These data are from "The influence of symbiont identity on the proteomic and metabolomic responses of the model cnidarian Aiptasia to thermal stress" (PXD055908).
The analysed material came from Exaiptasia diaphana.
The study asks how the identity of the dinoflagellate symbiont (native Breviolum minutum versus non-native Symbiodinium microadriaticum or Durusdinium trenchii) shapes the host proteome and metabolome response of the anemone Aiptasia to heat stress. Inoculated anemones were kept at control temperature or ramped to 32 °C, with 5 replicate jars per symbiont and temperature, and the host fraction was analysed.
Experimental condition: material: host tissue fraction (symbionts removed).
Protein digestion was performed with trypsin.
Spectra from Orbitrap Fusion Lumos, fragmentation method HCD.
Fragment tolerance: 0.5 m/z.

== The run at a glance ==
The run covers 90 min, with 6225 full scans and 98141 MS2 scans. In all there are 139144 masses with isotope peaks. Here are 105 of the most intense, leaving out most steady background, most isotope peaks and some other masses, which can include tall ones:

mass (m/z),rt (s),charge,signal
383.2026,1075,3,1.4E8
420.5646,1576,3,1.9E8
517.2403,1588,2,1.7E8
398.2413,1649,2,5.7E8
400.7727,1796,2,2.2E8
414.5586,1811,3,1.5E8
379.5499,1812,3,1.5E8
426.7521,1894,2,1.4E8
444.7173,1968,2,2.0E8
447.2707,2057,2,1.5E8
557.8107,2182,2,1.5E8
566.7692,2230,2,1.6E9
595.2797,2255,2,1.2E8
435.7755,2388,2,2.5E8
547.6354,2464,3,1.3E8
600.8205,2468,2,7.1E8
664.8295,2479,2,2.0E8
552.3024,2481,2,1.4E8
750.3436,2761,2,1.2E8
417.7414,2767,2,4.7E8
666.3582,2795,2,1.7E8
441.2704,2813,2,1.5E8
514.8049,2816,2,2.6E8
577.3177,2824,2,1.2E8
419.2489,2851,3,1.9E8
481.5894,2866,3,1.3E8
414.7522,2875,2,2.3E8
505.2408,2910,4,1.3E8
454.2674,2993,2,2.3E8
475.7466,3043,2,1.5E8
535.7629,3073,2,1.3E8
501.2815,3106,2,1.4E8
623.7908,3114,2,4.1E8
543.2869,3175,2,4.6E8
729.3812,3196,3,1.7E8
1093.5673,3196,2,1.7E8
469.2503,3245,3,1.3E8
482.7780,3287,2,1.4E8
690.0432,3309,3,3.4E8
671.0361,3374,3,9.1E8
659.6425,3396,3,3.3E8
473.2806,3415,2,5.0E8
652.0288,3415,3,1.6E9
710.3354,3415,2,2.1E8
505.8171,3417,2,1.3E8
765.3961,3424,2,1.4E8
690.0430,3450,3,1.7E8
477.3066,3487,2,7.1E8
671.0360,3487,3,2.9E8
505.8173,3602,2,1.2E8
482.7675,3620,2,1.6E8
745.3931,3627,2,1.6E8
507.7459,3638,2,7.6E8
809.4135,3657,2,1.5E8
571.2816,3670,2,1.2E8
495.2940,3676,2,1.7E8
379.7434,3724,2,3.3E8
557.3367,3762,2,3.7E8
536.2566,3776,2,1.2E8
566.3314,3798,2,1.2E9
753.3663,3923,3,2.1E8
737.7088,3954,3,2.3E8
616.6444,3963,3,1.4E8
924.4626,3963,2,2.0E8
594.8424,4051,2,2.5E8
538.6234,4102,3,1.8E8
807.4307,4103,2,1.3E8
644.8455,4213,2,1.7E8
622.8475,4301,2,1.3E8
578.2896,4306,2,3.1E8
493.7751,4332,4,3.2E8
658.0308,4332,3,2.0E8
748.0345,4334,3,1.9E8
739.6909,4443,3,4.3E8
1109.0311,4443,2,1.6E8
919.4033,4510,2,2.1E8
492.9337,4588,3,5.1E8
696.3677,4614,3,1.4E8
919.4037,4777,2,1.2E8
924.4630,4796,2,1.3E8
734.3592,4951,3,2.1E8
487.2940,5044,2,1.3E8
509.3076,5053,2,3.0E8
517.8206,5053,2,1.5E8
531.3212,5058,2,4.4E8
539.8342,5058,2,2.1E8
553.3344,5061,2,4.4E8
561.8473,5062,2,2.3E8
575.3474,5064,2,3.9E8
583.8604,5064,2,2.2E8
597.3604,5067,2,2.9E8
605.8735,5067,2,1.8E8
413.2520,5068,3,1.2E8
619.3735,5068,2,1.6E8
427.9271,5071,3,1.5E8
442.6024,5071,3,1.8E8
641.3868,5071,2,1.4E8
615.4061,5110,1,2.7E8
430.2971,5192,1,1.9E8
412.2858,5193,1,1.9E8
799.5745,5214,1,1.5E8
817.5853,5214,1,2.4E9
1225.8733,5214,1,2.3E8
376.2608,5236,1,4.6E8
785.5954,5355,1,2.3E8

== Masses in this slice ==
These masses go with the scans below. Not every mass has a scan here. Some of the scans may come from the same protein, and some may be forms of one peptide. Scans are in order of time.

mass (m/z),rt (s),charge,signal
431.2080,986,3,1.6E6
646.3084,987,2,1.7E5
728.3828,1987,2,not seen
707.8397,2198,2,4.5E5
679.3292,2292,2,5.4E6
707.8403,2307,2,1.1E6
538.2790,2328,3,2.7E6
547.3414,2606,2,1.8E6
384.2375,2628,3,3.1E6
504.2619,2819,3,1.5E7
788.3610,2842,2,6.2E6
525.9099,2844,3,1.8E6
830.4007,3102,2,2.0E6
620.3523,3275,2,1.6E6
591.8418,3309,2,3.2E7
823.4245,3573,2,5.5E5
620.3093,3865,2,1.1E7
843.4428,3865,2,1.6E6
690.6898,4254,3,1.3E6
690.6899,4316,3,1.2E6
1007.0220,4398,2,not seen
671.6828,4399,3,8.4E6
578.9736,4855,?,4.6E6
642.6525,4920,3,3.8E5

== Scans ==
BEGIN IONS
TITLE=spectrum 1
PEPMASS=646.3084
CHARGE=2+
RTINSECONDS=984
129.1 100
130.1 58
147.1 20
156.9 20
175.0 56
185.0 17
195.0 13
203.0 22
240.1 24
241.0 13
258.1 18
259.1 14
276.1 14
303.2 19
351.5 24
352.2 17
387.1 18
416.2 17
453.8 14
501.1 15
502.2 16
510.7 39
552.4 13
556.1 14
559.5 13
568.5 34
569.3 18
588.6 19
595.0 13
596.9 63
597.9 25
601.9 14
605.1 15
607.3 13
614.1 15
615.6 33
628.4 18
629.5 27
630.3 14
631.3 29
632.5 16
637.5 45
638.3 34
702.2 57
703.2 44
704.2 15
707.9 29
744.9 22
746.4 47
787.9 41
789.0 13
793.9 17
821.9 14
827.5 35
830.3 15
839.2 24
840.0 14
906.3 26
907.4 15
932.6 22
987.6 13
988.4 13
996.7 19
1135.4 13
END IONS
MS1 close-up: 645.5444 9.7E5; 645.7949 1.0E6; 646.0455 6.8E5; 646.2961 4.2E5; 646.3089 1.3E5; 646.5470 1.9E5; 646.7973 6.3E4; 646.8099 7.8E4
Call: VGDNC(cam)DSQLKR (confidence 99%)
From: H15 domain-containing protein (A0A913WSX5)
Peak annotations: a2 129.1, y10²⁺ 596.9, y1 175.0, y6 746.4, p-H2O²⁺ 637.5, y8²⁺ 510.7, y9²⁺ 568.5, y5 631.3, y7 906.3, b2 156.9, y2 303.2, y3 416.2, y7 13C 907.4, y7²⁺ 453.8, y9 1135.4

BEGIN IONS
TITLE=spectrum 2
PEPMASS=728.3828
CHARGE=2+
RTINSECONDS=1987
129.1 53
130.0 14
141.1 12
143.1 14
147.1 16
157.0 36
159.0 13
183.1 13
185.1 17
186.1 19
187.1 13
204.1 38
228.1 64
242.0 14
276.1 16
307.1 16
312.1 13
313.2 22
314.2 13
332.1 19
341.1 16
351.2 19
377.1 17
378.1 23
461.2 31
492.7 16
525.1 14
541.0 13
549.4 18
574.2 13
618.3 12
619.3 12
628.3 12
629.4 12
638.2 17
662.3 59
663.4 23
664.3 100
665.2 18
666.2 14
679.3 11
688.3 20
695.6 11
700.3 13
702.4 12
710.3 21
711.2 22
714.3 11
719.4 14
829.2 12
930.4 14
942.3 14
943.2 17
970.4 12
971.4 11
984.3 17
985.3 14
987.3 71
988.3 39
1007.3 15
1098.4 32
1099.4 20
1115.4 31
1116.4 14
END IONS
Call: GVALQGNQNIEQGK (confidence 99%)
From: long-chain-fatty-acid--CoA ligase (A0A913Y8W1)
Peak annotations: y9 987.3, b3 228.1, a2 129.1, y9 13C 988.3, y2 204.1, b2 157.0, y10 1115.4, y4 461.2, a4 313.2, y6 688.3, y3 332.1, y2-H2O 186.1, y1 147.1, b4 341.1, y8 930.4, y10 13C 1116.4, p-H2O²⁺ 719.4, y5 574.2, y9-NH3 970.4

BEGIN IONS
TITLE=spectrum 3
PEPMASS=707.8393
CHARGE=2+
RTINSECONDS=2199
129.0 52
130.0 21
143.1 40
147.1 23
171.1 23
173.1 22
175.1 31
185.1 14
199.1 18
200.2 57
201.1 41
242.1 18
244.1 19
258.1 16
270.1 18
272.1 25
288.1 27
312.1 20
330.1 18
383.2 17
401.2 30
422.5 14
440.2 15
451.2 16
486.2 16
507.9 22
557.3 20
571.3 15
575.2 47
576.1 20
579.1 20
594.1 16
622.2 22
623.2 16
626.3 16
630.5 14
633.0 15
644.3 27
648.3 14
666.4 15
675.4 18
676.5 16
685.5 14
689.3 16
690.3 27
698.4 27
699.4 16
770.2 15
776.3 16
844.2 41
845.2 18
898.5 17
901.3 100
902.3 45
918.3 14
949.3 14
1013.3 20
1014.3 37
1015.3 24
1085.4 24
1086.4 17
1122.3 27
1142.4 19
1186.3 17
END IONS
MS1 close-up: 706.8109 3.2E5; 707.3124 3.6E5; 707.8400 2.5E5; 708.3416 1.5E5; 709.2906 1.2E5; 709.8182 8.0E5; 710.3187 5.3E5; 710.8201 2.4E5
Call: LSEALGPD(cam)PSDEK (confidence 65%)
From: Citrate synthase (A0A913X6D9), if the peptide is right
Peak annotations: y8 901.3, y1-H2O 129.0, y5 575.2, y8 13C 902.3, y7 844.2, y9 1014.3, b4 401.2, y10 1085.4, y9 13C 1015.3, y1 147.1, y9²⁺ 507.9, a2 173.1, y5 13C 576.1, b3-H2O 312.1, y7 13C 845.2, b3 330.1, y10 13C 1086.4, b4-H2O 383.2, a5 486.2, y2-H2O 258.1, y8²⁺ 451.2, b6 571.3

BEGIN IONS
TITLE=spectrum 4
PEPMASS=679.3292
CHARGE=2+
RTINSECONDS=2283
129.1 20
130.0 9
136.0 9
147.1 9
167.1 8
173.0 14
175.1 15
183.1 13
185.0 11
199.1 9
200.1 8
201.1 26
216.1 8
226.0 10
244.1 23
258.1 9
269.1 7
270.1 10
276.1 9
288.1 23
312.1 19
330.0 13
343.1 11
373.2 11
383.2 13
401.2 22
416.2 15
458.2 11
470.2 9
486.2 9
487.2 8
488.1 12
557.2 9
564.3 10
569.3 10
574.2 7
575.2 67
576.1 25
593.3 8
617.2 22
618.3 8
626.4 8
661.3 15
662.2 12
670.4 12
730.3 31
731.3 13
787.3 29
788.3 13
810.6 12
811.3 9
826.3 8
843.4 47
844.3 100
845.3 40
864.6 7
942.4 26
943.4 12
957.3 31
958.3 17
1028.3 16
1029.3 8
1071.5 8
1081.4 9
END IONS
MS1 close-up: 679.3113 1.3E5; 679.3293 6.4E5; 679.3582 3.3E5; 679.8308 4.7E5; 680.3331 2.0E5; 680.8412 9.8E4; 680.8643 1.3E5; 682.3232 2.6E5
Call: LSEALGPDPSDEK (confidence 99%)
From: Citrate synthase (A0A913X6D9)
Peak annotations: y8 844.3, y5 575.2, y8 13C 845.3, y9 957.3, y7 787.3, b2 201.1, y5 13C 576.1, b4 401.2, y1-H2O 129.1, b3-H2O 312.1, y9 13C 958.3, y10 1028.3, a2 173.0, y7 13C 788.3, b2-H2O 183.1, b4-H2O 383.2, b3 330.0, p-H2O²⁺ 670.4, y1 147.1, y2 276.1, a5 486.2, y2-H2O 258.1, y5-H2O 557.2, y8-H2O 826.3, y10 13C 1029.3

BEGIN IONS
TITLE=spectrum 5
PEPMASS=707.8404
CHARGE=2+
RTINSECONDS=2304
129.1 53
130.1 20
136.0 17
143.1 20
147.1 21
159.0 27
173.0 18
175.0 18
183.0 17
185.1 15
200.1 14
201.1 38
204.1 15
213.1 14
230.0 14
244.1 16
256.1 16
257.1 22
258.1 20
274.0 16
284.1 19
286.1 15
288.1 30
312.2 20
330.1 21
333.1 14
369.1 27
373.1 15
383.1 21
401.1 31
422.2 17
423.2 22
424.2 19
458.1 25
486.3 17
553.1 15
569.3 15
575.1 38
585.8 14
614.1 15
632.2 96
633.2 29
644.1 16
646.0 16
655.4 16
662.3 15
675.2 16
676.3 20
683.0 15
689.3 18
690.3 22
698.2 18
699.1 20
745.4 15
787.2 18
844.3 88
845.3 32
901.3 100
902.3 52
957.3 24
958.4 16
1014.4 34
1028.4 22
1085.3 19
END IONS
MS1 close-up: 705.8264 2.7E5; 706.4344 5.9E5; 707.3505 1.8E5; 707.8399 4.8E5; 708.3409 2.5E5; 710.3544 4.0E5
Relative to scan 4, the neutral mass is about 57.02 Da heavier. Shared peaks include that scan's b2, b3, b4 and y1. Moved by the same mass: that scan's y2 to 333.1, y5 to 632.2, y7 to 844.3, y8 to 901.3, y9 to 1014.4.
Call: LSEALGPDPSDE(cam)K (confidence 60%) / LSE(cam)ALGPDPSDEK (confidence 5%) / LSEALGPD(cam)PSDEK (confidence 5%)
From: Citrate synthase (A0A913X6D9), if the peptide is right
Peak annotations under the best match: y8 901.3, y5 632.2, y7 844.3, y1-H2O 129.1, y8 13C 902.3, b2 201.1, y9 1014.4, y7 13C 845.3, b4 401.1, y5 13C 633.2, b4-H2O 383.1, b3 330.1, y1 147.1, b3-H2O 312.2, y10 1085.3, a2 173.0, b2-H2O 183.0, a5 486.3, b6-H2O 553.1, a4 373.1, y2 333.1

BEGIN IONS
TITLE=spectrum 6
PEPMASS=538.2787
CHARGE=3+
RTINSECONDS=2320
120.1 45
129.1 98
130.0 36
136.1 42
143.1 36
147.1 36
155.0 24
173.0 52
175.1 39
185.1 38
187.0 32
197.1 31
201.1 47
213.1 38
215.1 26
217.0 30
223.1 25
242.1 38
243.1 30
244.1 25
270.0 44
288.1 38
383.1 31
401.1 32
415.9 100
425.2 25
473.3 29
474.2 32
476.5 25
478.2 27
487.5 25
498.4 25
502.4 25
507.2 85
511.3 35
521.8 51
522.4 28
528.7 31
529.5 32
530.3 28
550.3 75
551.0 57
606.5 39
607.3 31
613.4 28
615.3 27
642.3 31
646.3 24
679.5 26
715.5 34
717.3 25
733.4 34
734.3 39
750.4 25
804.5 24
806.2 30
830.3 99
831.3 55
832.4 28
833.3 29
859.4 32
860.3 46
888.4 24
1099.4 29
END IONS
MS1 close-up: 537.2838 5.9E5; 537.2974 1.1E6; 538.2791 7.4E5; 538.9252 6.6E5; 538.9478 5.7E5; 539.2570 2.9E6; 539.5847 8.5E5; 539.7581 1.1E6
Compared with scan 4, the neutral mass is about 255.17 Da heavier. Shared peaks include that scan's b2 and b4. Moved by the same mass: that scan's y5 to 830.3 (y7 here), y8 to 1099.4 (y10 here).
Call: LSEALGPDPSDEKVR (confidence 99%)
From: Citrate synthase (A0A913X6D9)
Peak annotations: y7²⁺ 415.9, y7 830.3, y10²⁺ 550.3, y7 13C 831.3, a2 173.0, y9²⁺ 521.8, b2 201.1, b12²⁺ 606.5, y1 175.1, y6 733.4, b4 401.1, y12²⁺ 642.3, b8-H2O²⁺ or b4-H2O 383.1, y8²⁺ 473.3, y10 1099.4, y14²⁺ 750.4, y5 646.3

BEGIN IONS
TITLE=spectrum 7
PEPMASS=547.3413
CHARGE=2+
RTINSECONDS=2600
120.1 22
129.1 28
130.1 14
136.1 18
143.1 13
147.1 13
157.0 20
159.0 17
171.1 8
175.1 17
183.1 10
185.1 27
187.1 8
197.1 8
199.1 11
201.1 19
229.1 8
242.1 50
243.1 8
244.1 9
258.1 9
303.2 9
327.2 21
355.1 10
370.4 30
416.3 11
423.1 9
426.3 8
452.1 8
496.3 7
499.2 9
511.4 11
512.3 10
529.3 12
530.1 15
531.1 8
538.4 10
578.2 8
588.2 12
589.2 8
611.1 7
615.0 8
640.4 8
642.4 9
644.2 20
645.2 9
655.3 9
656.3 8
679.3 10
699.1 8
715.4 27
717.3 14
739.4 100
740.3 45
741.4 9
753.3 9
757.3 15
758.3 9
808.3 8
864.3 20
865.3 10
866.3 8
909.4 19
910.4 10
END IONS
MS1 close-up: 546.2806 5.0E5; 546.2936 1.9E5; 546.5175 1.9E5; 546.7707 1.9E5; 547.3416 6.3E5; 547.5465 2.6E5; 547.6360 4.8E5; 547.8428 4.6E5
Call: ALGLPIERPK (confidence 99%)
From: Citrate synthase (A0A913X6D9)
Peak annotations: y6 739.4, b3 242.1, y6 13C 740.3, y6²⁺ 370.4, y1-H2O 129.1, b2 185.1, a4 327.2, a2 157.0, y8 909.4, y1 147.1, y4 529.3, y8 13C 910.4, p-H2O²⁺ 538.4, b4 355.1, y2 244.1, y5 642.4

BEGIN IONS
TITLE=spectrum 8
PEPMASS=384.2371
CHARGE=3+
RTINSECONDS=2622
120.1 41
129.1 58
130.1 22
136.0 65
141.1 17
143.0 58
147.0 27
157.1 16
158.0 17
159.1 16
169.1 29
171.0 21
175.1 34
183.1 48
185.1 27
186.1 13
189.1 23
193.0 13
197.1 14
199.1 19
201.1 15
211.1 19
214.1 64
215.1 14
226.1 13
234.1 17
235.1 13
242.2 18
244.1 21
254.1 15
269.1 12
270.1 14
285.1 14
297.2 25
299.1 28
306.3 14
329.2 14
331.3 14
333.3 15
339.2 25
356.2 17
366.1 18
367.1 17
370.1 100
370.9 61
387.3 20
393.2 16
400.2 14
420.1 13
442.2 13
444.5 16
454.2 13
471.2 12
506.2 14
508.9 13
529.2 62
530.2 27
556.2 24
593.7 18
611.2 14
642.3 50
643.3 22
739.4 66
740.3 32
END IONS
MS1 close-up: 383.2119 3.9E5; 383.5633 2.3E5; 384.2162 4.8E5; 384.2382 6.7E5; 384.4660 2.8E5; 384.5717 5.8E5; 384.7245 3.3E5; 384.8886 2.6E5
Relative to scan 7, the neutral mass is about 57.02 Da heavier. Shared peaks include that scan's y1, y2, y4, y5, y6 and y6²⁺. Moved by the same mass: scan 7's b2 to 242.2, b3 to 299.1.
Call: (cam)-ALGLPIERPK (confidence 75%)
From: Citrate synthase (A0A913X6D9), if the peptide is right
Peak annotations: y6²⁺ 370.1, y6 739.4, a2 214.1, y4 529.2, b1 or y1-H2O 129.1, y5 642.3, y6 13C 740.3, b3 299.1, y1 147.0, y4 13C 530.2, y5 13C 643.3, y2 244.1, b2 242.2, y3 400.2, b8²⁺ 454.2, y2-H2O 226.1

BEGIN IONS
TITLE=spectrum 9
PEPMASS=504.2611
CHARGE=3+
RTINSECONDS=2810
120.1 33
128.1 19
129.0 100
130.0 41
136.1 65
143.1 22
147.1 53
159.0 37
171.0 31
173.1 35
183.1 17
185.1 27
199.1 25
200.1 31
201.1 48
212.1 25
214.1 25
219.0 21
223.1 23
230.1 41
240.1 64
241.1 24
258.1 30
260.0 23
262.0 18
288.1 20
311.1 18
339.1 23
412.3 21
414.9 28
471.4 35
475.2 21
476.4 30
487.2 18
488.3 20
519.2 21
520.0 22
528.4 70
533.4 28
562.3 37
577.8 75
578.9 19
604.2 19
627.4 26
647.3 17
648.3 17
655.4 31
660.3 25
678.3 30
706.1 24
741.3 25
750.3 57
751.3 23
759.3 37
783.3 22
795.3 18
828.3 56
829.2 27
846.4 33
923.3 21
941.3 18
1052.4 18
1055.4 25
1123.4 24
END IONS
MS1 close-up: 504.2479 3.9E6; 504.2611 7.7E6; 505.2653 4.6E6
Call: EQVVNLSHEWAAK (confidence 99%)
From: Citrate synthase (A0A913X6D9)
Peak annotations: y1-H2O 129.0, y10²⁺ 577.8, y9²⁺ 528.4, b2-H2O 240.1, y7 828.3, y1 147.1, a2 230.1, Imm-W 159.0, y8²⁺ 471.4, y2-H2O 200.1, b2 258.1, y7²⁺ 414.9, y7 13C 829.2, y11²⁺ 627.4, y9 1055.4, y6 741.3, b3-H2O 339.1, b9²⁺ or y9-H2O²⁺ 519.2, y4 475.2, y5 604.2, y8 941.3, b11²⁺ 647.3

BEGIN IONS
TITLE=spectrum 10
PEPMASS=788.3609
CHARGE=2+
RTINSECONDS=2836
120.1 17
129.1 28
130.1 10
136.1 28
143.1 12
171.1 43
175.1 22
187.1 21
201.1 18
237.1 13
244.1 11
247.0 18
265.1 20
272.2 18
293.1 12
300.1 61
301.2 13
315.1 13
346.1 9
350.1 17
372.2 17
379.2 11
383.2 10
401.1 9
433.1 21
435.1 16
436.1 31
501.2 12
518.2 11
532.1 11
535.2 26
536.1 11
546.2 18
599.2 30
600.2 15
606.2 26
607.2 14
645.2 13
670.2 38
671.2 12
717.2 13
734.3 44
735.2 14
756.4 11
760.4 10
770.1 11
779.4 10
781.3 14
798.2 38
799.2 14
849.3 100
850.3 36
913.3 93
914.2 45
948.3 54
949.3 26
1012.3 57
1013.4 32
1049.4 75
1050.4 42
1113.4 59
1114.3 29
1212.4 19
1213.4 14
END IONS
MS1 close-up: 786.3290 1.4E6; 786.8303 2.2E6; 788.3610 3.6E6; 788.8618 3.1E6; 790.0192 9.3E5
Call: LGEYTVDQAYGGM(ox)R (confidence 99%)
From: Citrate synthase (A0A913X6D9)
Peak annotations: y8 913.3, b3 300.1, y10 1113.4, y9 1012.3, y8 13C 914.2, b2 171.1, y6 670.2, y7 798.2, y9 13C 1013.4, y4 436.1, y5 599.2, y10 13C 1114.3, Imm-Y 136.1, y1 175.1, a3 272.2, b5-H2O 546.2, a4 435.1, y5 13C 600.2, y7 13C 799.2, b6-H2O 645.2, y6 13C 671.2, a2 143.1, y3 379.2, p-H2O²⁺ 779.4

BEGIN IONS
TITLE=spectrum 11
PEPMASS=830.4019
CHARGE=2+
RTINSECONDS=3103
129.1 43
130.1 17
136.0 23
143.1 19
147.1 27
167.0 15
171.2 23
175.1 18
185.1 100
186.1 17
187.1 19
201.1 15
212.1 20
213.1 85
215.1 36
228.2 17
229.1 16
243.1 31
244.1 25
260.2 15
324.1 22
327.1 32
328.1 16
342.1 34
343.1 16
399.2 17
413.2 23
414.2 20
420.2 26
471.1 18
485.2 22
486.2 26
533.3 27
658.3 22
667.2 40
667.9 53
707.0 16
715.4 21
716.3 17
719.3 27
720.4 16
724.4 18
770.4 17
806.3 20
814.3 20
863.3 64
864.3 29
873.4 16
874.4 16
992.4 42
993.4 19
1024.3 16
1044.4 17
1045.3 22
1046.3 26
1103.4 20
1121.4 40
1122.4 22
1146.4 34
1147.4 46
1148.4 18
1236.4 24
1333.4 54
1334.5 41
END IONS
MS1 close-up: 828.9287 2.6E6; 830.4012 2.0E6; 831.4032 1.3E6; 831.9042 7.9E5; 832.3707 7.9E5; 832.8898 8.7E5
Call: VINPDEEGSGELC(cam)IK (confidence 99%)
From: long-chain-fatty-acid--CoA ligase (A0A913Y8W1)
Peak annotations: a2 185.1, b2 213.1, y8 863.3, y12 1333.4, y9 992.4, y12 13C 1334.5, y12²⁺ 667.2, y10 1121.4, b3 327.1, y2-NH3 243.1, y8 13C 864.3, y4 533.3, y1 147.1, y6 719.3, y3 420.2, y11 1236.4, y10 13C 1122.4, y7 806.3, y10-H2O 1103.4, y9 13C 993.4, y13²⁺ 724.4, y6 13C 720.4, y2 260.2

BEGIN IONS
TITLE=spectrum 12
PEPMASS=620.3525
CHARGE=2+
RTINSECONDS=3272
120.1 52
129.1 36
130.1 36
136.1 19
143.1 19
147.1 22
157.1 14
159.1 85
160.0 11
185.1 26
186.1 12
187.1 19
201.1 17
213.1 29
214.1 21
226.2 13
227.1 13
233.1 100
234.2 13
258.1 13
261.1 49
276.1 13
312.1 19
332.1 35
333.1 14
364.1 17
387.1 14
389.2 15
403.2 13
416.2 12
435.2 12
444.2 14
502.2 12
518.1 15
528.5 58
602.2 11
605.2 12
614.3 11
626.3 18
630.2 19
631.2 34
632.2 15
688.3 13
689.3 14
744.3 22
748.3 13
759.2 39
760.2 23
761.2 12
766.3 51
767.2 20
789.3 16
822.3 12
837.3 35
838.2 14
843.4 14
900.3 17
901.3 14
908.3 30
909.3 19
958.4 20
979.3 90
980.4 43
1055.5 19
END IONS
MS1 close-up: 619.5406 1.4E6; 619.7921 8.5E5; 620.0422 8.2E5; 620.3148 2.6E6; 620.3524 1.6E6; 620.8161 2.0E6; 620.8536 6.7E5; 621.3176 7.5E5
Call: IAPDVLLE(cam)QGK (confidence 70%)
From: Citrate synthase (A0A913X6D9), if the peptide is right
Peak annotations: y9²⁺ 528.5, y1-H2O 129.1, y3 332.1, y5 631.2, b8 908.3, b2 185.1, y6 744.3, y1 147.1, y8 958.4, y9 1055.5, b8 13C 909.3, y4 518.1, y5 13C 632.2, a2 157.1, y7 843.4, y5-NH3 614.3

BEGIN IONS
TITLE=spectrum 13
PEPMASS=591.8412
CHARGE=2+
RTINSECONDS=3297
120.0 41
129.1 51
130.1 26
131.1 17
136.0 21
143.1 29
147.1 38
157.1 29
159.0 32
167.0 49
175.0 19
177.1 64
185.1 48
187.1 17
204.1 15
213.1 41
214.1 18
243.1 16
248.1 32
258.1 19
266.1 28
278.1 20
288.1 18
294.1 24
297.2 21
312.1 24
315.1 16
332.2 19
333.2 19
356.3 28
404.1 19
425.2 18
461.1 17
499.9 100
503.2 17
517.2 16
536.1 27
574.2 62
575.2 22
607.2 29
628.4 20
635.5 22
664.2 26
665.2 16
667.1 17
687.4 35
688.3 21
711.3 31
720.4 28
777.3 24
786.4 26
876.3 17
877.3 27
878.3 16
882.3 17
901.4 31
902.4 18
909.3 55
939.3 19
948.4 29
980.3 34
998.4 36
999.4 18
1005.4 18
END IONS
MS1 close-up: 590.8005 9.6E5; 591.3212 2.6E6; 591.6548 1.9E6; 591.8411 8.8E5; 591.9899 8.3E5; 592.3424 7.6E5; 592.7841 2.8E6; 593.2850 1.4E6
Call: IAPDVLLEQGK (confidence 99%)
From: Citrate synthase (A0A913X6D9)
Peak annotations: y9²⁺ 499.9, y5 574.2, y1-H2O 129.1, b2-H2O 167.0, b2 185.1, y1 147.1, y9 998.4, y6 687.4, y8 901.4, a2 157.1, y7 786.4, y5 13C 575.2, y3 332.2, y8 13C 902.4, y9 13C 999.4, y4 461.1, y2-NH3 187.1, y3-NH3 315.1, y2 204.1

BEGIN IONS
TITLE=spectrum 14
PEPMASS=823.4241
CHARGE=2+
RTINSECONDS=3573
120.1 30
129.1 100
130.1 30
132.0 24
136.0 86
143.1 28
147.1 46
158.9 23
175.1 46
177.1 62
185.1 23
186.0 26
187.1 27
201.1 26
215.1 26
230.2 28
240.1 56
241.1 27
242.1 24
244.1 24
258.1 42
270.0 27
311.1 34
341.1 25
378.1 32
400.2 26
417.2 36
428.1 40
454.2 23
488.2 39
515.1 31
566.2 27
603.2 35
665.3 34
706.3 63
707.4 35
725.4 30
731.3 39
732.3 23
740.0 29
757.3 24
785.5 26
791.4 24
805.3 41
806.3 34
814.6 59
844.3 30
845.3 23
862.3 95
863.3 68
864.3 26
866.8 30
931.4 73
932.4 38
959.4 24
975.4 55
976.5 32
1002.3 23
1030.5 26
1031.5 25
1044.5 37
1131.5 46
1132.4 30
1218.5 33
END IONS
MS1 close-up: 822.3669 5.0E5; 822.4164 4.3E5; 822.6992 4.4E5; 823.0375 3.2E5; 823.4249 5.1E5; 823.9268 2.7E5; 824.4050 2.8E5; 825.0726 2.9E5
Call: (pyro)-QSTQSSLSLKDALER (confidence 99%)
From: Citrate synthase (A0A913X6D9)
Peak annotations: y8 931.4, p-H2O²⁺ 814.6, y10 1131.5, y1 175.1, b4 428.1, y4 488.2, y6 731.3, y8 13C 932.4, y9 1044.5, y3 417.2, y5 603.2, y11 1218.5, b5 515.1, y7 844.3, y10 13C 1132.4, y10²⁺ 566.2, y3-NH3 or a4 400.2, y6 13C 732.3

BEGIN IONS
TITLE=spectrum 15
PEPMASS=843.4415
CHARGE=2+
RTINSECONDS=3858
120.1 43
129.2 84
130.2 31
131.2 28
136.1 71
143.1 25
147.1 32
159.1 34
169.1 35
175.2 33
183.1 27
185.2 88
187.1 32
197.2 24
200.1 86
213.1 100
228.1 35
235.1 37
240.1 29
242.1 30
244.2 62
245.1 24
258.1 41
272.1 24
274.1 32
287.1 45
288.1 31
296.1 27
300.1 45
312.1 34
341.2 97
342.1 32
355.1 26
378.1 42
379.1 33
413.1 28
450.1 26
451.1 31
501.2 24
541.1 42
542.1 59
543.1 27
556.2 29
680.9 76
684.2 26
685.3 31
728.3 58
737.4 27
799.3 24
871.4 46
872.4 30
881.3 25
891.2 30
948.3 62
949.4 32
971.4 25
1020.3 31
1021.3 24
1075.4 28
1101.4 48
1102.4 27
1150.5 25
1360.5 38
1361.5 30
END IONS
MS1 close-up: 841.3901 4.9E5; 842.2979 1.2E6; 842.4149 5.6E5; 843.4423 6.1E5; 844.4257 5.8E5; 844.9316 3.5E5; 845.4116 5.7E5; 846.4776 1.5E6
Call: LVIPSDLGYGDSGAPPK (confidence 99%)
From: peptidylprolyl isomerase (A0A913XS33)
Peak annotations: b2 213.1, y3 341.2, a2 185.2, y1-H2O 129.2, y14²⁺ 680.9, Imm-Y 136.1, y2 244.2, y10 948.3, y8 728.3, y14 1360.5, y10 13C 949.4, y1 147.1, y5-H2O 451.1, y9 891.2, y14 13C 1361.5, y6 556.2, y15²⁺ 737.4

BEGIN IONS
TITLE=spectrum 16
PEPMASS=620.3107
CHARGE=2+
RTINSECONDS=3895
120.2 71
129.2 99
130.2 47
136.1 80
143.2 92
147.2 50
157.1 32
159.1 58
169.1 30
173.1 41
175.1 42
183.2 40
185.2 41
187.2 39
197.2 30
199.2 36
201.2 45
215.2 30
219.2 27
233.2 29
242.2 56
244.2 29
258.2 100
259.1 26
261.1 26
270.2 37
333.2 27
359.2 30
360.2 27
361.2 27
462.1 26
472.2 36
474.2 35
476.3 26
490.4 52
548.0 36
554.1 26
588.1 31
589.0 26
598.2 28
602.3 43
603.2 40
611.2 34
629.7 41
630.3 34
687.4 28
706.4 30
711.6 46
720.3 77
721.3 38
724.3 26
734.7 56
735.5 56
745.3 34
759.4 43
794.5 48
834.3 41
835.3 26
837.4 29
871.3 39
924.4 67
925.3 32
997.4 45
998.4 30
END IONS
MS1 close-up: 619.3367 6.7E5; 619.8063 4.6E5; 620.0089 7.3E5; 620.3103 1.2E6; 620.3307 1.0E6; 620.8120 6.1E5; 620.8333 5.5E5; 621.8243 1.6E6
Call: SDISLDDVTFK (confidence 80%)
From: Metalloendopeptidase (A0A913Y8U3), if the peptide is right
Peak annotations: Imm-F 120.2, y8 924.4, y1 147.2, a2 175.1, p-H2O²⁺ 611.2, y8 13C 925.3, y6-H2O 706.4, y7 837.4, y6 724.3, y4-H2O 476.3

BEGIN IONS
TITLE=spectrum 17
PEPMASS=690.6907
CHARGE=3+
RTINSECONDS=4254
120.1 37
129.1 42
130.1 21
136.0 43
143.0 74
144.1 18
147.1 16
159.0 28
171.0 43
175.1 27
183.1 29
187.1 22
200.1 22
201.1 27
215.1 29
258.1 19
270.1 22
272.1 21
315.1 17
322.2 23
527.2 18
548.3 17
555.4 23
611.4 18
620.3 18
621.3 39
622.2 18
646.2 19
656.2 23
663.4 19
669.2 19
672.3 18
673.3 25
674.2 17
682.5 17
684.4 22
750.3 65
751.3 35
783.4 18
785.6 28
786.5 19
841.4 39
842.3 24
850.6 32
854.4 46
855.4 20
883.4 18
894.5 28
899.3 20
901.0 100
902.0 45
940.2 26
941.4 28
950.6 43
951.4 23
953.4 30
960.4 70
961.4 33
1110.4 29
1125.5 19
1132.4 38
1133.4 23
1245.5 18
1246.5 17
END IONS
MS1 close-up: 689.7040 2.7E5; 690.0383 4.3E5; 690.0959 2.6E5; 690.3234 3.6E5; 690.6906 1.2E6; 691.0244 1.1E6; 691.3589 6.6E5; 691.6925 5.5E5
Call: GLVTETSHLD(cam)PIEGIEFR (confidence 60%) / GLVTETSH(cam)LDPIEGIEFR (confidence 15%) / GLVTE(cam)TSHLDPIEGIEFR (confidence 10%)
From: Citrate synthase (A0A913X6D9)
Peak annotations under the best match: y15²⁺ 901.0, a2 143.0, y8 960.4, y6 750.3, y16²⁺ 950.6, b2 171.0, y5 621.3, y9 1132.4, Imm-F 120.1, y6 13C 751.3, y8 13C 961.4, y14²⁺ 850.6, b10 1110.4, y16-H2O²⁺ 941.4, y1 175.1, y2 322.2, y9 13C 1133.4, b3 270.1, y10 1245.5, y5 13C 622.2, y10 13C 1246.5

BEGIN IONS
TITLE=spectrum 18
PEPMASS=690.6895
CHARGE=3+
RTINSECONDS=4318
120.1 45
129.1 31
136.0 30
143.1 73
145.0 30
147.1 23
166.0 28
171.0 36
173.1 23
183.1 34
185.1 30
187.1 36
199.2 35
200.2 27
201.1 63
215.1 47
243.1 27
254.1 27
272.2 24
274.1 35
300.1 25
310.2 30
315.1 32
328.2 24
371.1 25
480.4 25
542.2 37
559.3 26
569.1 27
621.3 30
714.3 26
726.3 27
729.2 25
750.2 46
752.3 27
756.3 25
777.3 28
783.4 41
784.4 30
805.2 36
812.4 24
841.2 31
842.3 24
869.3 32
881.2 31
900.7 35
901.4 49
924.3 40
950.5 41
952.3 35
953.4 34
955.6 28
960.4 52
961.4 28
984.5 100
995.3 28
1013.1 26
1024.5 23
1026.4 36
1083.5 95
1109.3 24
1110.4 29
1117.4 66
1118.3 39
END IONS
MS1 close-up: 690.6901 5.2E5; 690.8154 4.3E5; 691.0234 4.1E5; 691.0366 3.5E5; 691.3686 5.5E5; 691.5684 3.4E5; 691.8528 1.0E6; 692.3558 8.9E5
Call: GLVTETSH(cam)LDPIEGIEFR (confidence 25%) / GLVTE(cam)TSHLDPIEGIEFR (confidence 10%) / GLVTETSHLD(cam)PIEGIEFR (confidence 5%)
From: Citrate synthase (A0A913X6D9), if the peptide is right
Peak annotations under the best match: a2 143.1, y8 960.4, y15²⁺ 901.4, y6 750.2, Imm-F 120.1, y16²⁺ 950.5, b2 171.0, y5 621.3, b10 1110.4, b9 995.3, y8 13C 961.4, y12-H2O²⁺ 726.3, b4 371.1

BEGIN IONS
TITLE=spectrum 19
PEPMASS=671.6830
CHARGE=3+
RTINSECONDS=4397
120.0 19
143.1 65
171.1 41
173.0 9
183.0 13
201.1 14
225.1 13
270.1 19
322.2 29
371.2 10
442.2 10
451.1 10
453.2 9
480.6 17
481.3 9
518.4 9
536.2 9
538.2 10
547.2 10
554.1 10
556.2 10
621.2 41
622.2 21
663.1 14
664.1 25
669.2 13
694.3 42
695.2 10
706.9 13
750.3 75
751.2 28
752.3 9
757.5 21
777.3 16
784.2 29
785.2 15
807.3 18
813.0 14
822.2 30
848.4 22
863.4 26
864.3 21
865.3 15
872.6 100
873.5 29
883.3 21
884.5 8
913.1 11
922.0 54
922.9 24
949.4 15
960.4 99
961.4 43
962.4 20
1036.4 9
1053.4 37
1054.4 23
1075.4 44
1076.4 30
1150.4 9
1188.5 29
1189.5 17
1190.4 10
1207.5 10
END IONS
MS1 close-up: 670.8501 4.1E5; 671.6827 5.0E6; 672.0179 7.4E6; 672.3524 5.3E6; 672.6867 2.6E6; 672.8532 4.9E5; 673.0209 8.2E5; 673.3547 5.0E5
Call: GLVTETSHLDPIEGIEFR (confidence 99%)
From: Citrate synthase (A0A913X6D9)
Peak annotations: y15²⁺ 872.6, y8 960.4, y6 750.3, a2 143.1, y16²⁺ 922.0, y9 1075.4, y8 13C 961.4, b2 171.1, y5 621.2, b10 1053.4, y9 13C 1076.4, y10 1188.5, y2 322.2, y6 13C 751.2, y7 863.4, b10 13C 1054.4, y13²⁺ 757.5, y5 13C 622.2, Imm-F 120.0, b3 270.1, b8-H2O 807.3, y10 13C 1189.5, y11²⁺ 663.1, y12²⁺ 706.9, y16-H2O²⁺ 913.1, y9²⁺ 538.2, y4-NH3 547.2, y3 451.1, b4 371.2, b11 1150.4, b10-H2O²⁺ 518.4

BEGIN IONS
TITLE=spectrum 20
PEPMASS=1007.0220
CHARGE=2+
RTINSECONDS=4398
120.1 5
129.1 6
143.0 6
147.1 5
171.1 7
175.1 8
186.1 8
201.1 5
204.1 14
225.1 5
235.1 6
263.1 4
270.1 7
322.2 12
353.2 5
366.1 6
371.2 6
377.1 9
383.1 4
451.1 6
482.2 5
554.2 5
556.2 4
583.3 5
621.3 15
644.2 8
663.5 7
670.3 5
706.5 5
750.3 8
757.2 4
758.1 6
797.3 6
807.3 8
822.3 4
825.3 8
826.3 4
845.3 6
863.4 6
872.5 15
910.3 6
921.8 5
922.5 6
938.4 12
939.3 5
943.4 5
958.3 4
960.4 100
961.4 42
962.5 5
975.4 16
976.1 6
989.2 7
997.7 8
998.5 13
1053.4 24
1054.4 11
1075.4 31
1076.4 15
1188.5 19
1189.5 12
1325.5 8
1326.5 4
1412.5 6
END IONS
The same neutral mass as scan 19, at another charge and at about the same time. Recurring here: that scan's y7, y8, y9, y10, y11²⁺, y13²⁺, y15²⁺ and y16²⁺.
Call: GLVTETSHLDPIEGIEFR (confidence 99%)
From: Citrate synthase (A0A913X6D9)
Peak annotations: y8 960.4, y8 13C 961.4, y9 1075.4, b10 1053.4, y10 1188.5, y15²⁺ 872.5, y9 13C 1076.4, y5 621.3, b9 938.4, y2 322.2, y10 13C 1189.5, b10 13C 1054.4, y6 750.3, b8 825.3, y11 1325.5, b8-H2O 807.3, y1 175.1, y11²⁺ 663.5, b2 171.1, b3 270.1, y12 1412.5, a8 797.3, y7-H2O 845.3, b4 371.2, y3 451.1, a2 143.0, y7 863.4, b7-H2O 670.3, b9 13C 939.3, b4-H2O 353.2, b5-H2O 482.2, y8-NH3 943.4, y16²⁺ 921.8, b6-H2O 583.3, Imm-F 120.1, y11 13C 1326.5, b8 13C 826.3, y13²⁺ 757.2

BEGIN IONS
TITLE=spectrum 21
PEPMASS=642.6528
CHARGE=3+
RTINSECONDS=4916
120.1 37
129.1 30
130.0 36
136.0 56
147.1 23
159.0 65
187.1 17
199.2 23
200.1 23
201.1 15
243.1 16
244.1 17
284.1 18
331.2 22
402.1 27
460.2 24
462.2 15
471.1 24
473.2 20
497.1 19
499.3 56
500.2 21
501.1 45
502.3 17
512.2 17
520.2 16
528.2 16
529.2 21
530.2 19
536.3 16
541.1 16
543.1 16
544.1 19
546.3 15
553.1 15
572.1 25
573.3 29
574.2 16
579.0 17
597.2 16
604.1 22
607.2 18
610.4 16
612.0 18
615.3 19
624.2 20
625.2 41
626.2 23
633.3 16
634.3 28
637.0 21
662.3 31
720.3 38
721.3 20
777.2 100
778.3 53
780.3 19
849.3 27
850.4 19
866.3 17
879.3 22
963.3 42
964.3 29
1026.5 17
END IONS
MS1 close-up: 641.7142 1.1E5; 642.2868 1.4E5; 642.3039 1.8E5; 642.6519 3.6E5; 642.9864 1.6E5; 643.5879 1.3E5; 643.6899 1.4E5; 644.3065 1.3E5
Call: RENVYDWNEFLELAK (confidence 99%)
From: long-chain-fatty-acid--CoA ligase (A0A913Y8W1)
Peak annotations: b6 777.2, Imm-W 159.0, Imm-Y 136.0, b4 499.3, b6 13C 778.3, b7 963.3, y6 720.3, Imm-F 120.1, y1-NH3 130.0, b5 662.3, a1 or y1-H2O 129.1, b7 13C 964.3, y5 573.3, a5 634.3, y7 849.3, y4 460.2, y1 147.1, y3 331.2, b4 13C 500.2, y6 13C 721.3, b7-H2O²⁺ or y8-H2O²⁺ 473.2, y7 13C 850.4

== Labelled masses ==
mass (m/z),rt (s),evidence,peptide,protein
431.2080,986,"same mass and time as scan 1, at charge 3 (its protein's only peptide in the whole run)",VGDNC(cam)DSQLKR,H15 domain-containing protein (A0A913WSX5) (rests on one peptide)
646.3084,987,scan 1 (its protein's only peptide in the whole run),VGDNC(cam)DSQLKR,H15 domain-containing protein (A0A913WSX5) (rests on one peptide)
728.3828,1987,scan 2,GVALQGNQNIEQGK,long-chain-fatty-acid--CoA ligase (A0A913Y8W1)
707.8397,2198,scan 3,LSEALGPD(cam)PSDEK (uncertain),"Citrate synthase (A0A913X6D9), if the peptide is right"
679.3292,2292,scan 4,LSEALGPDPSDEK,Citrate synthase (A0A913X6D9)
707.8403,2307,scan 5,LSEALGPDPSDE(cam)K (uncertain),"Citrate synthase (A0A913X6D9), if the peptide is right"
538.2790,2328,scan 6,LSEALGPDPSDEKVR,Citrate synthase (A0A913X6D9)
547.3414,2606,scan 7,ALGLPIERPK,Citrate synthase (A0A913X6D9)
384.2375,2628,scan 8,(cam)-ALGLPIERPK (uncertain),"Citrate synthase (A0A913X6D9), if the peptide is right"
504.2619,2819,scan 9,EQVVNLSHEWAAK,Citrate synthase (A0A913X6D9)
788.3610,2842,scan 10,LGEYTVDQAYGGM(ox)R,Citrate synthase (A0A913X6D9)
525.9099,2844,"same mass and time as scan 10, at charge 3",LGEYTVDQAYGGM(ox)R,Citrate synthase (A0A913X6D9)
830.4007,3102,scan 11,VINPDEEGSGELC(cam)IK,long-chain-fatty-acid--CoA ligase (A0A913Y8W1)
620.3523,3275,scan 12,IAPDVLLE(cam)QGK (uncertain),"Citrate synthase (A0A913X6D9), if the peptide is right"
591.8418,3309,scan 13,IAPDVLLEQGK,Citrate synthase (A0A913X6D9)
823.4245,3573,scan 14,(pyro)-QSTQSSLSLKDALER,Citrate synthase (A0A913X6D9)
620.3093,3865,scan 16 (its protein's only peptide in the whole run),SDISLDDVTFK (uncertain),"Metalloendopeptidase (A0A913Y8U3), if the peptide is right (rests on one peptide)"
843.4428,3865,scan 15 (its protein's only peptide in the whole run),LVIPSDLGYGDSGAPPK,peptidylprolyl isomerase (A0A913XS33) (rests on one peptide)
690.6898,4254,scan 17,GLVTETSHLD(cam)PIEGIEFR (site uncertain),Citrate synthase (A0A913X6D9)
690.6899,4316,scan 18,GLVTETSH(cam)LDPIEGIEFR (only a guess),"Citrate synthase (A0A913X6D9), if the peptide is right"
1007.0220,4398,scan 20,GLVTETSHLDPIEGIEFR,Citrate synthase (A0A913X6D9)
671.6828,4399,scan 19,GLVTETSHLDPIEGIEFR,Citrate synthase (A0A913X6D9)
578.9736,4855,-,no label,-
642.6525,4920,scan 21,RENVYDWNEFLELAK,long-chain-fatty-acid--CoA ligase (A0A913Y8W1)

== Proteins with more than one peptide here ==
- Scans 2, 11 and 21: 3 peptides of long-chain-fatty-acid--CoA ligase (A0A913Y8W1). These scans cover residues 259-273, 420-433 and 521-535 of its 735 residues.
- Scans 4, 6, 7, 9, 10, 13, 14, 17, 19 and 20: 8 peptides of Citrate synthase (A0A913X6D9). These scans cover residues 34-48, 69-82, 86-103, 141-153, 323-337, 391-401 and 449-458 of its 472 residues. Scans 3, 5, 8, 12 and 18 may belong here too.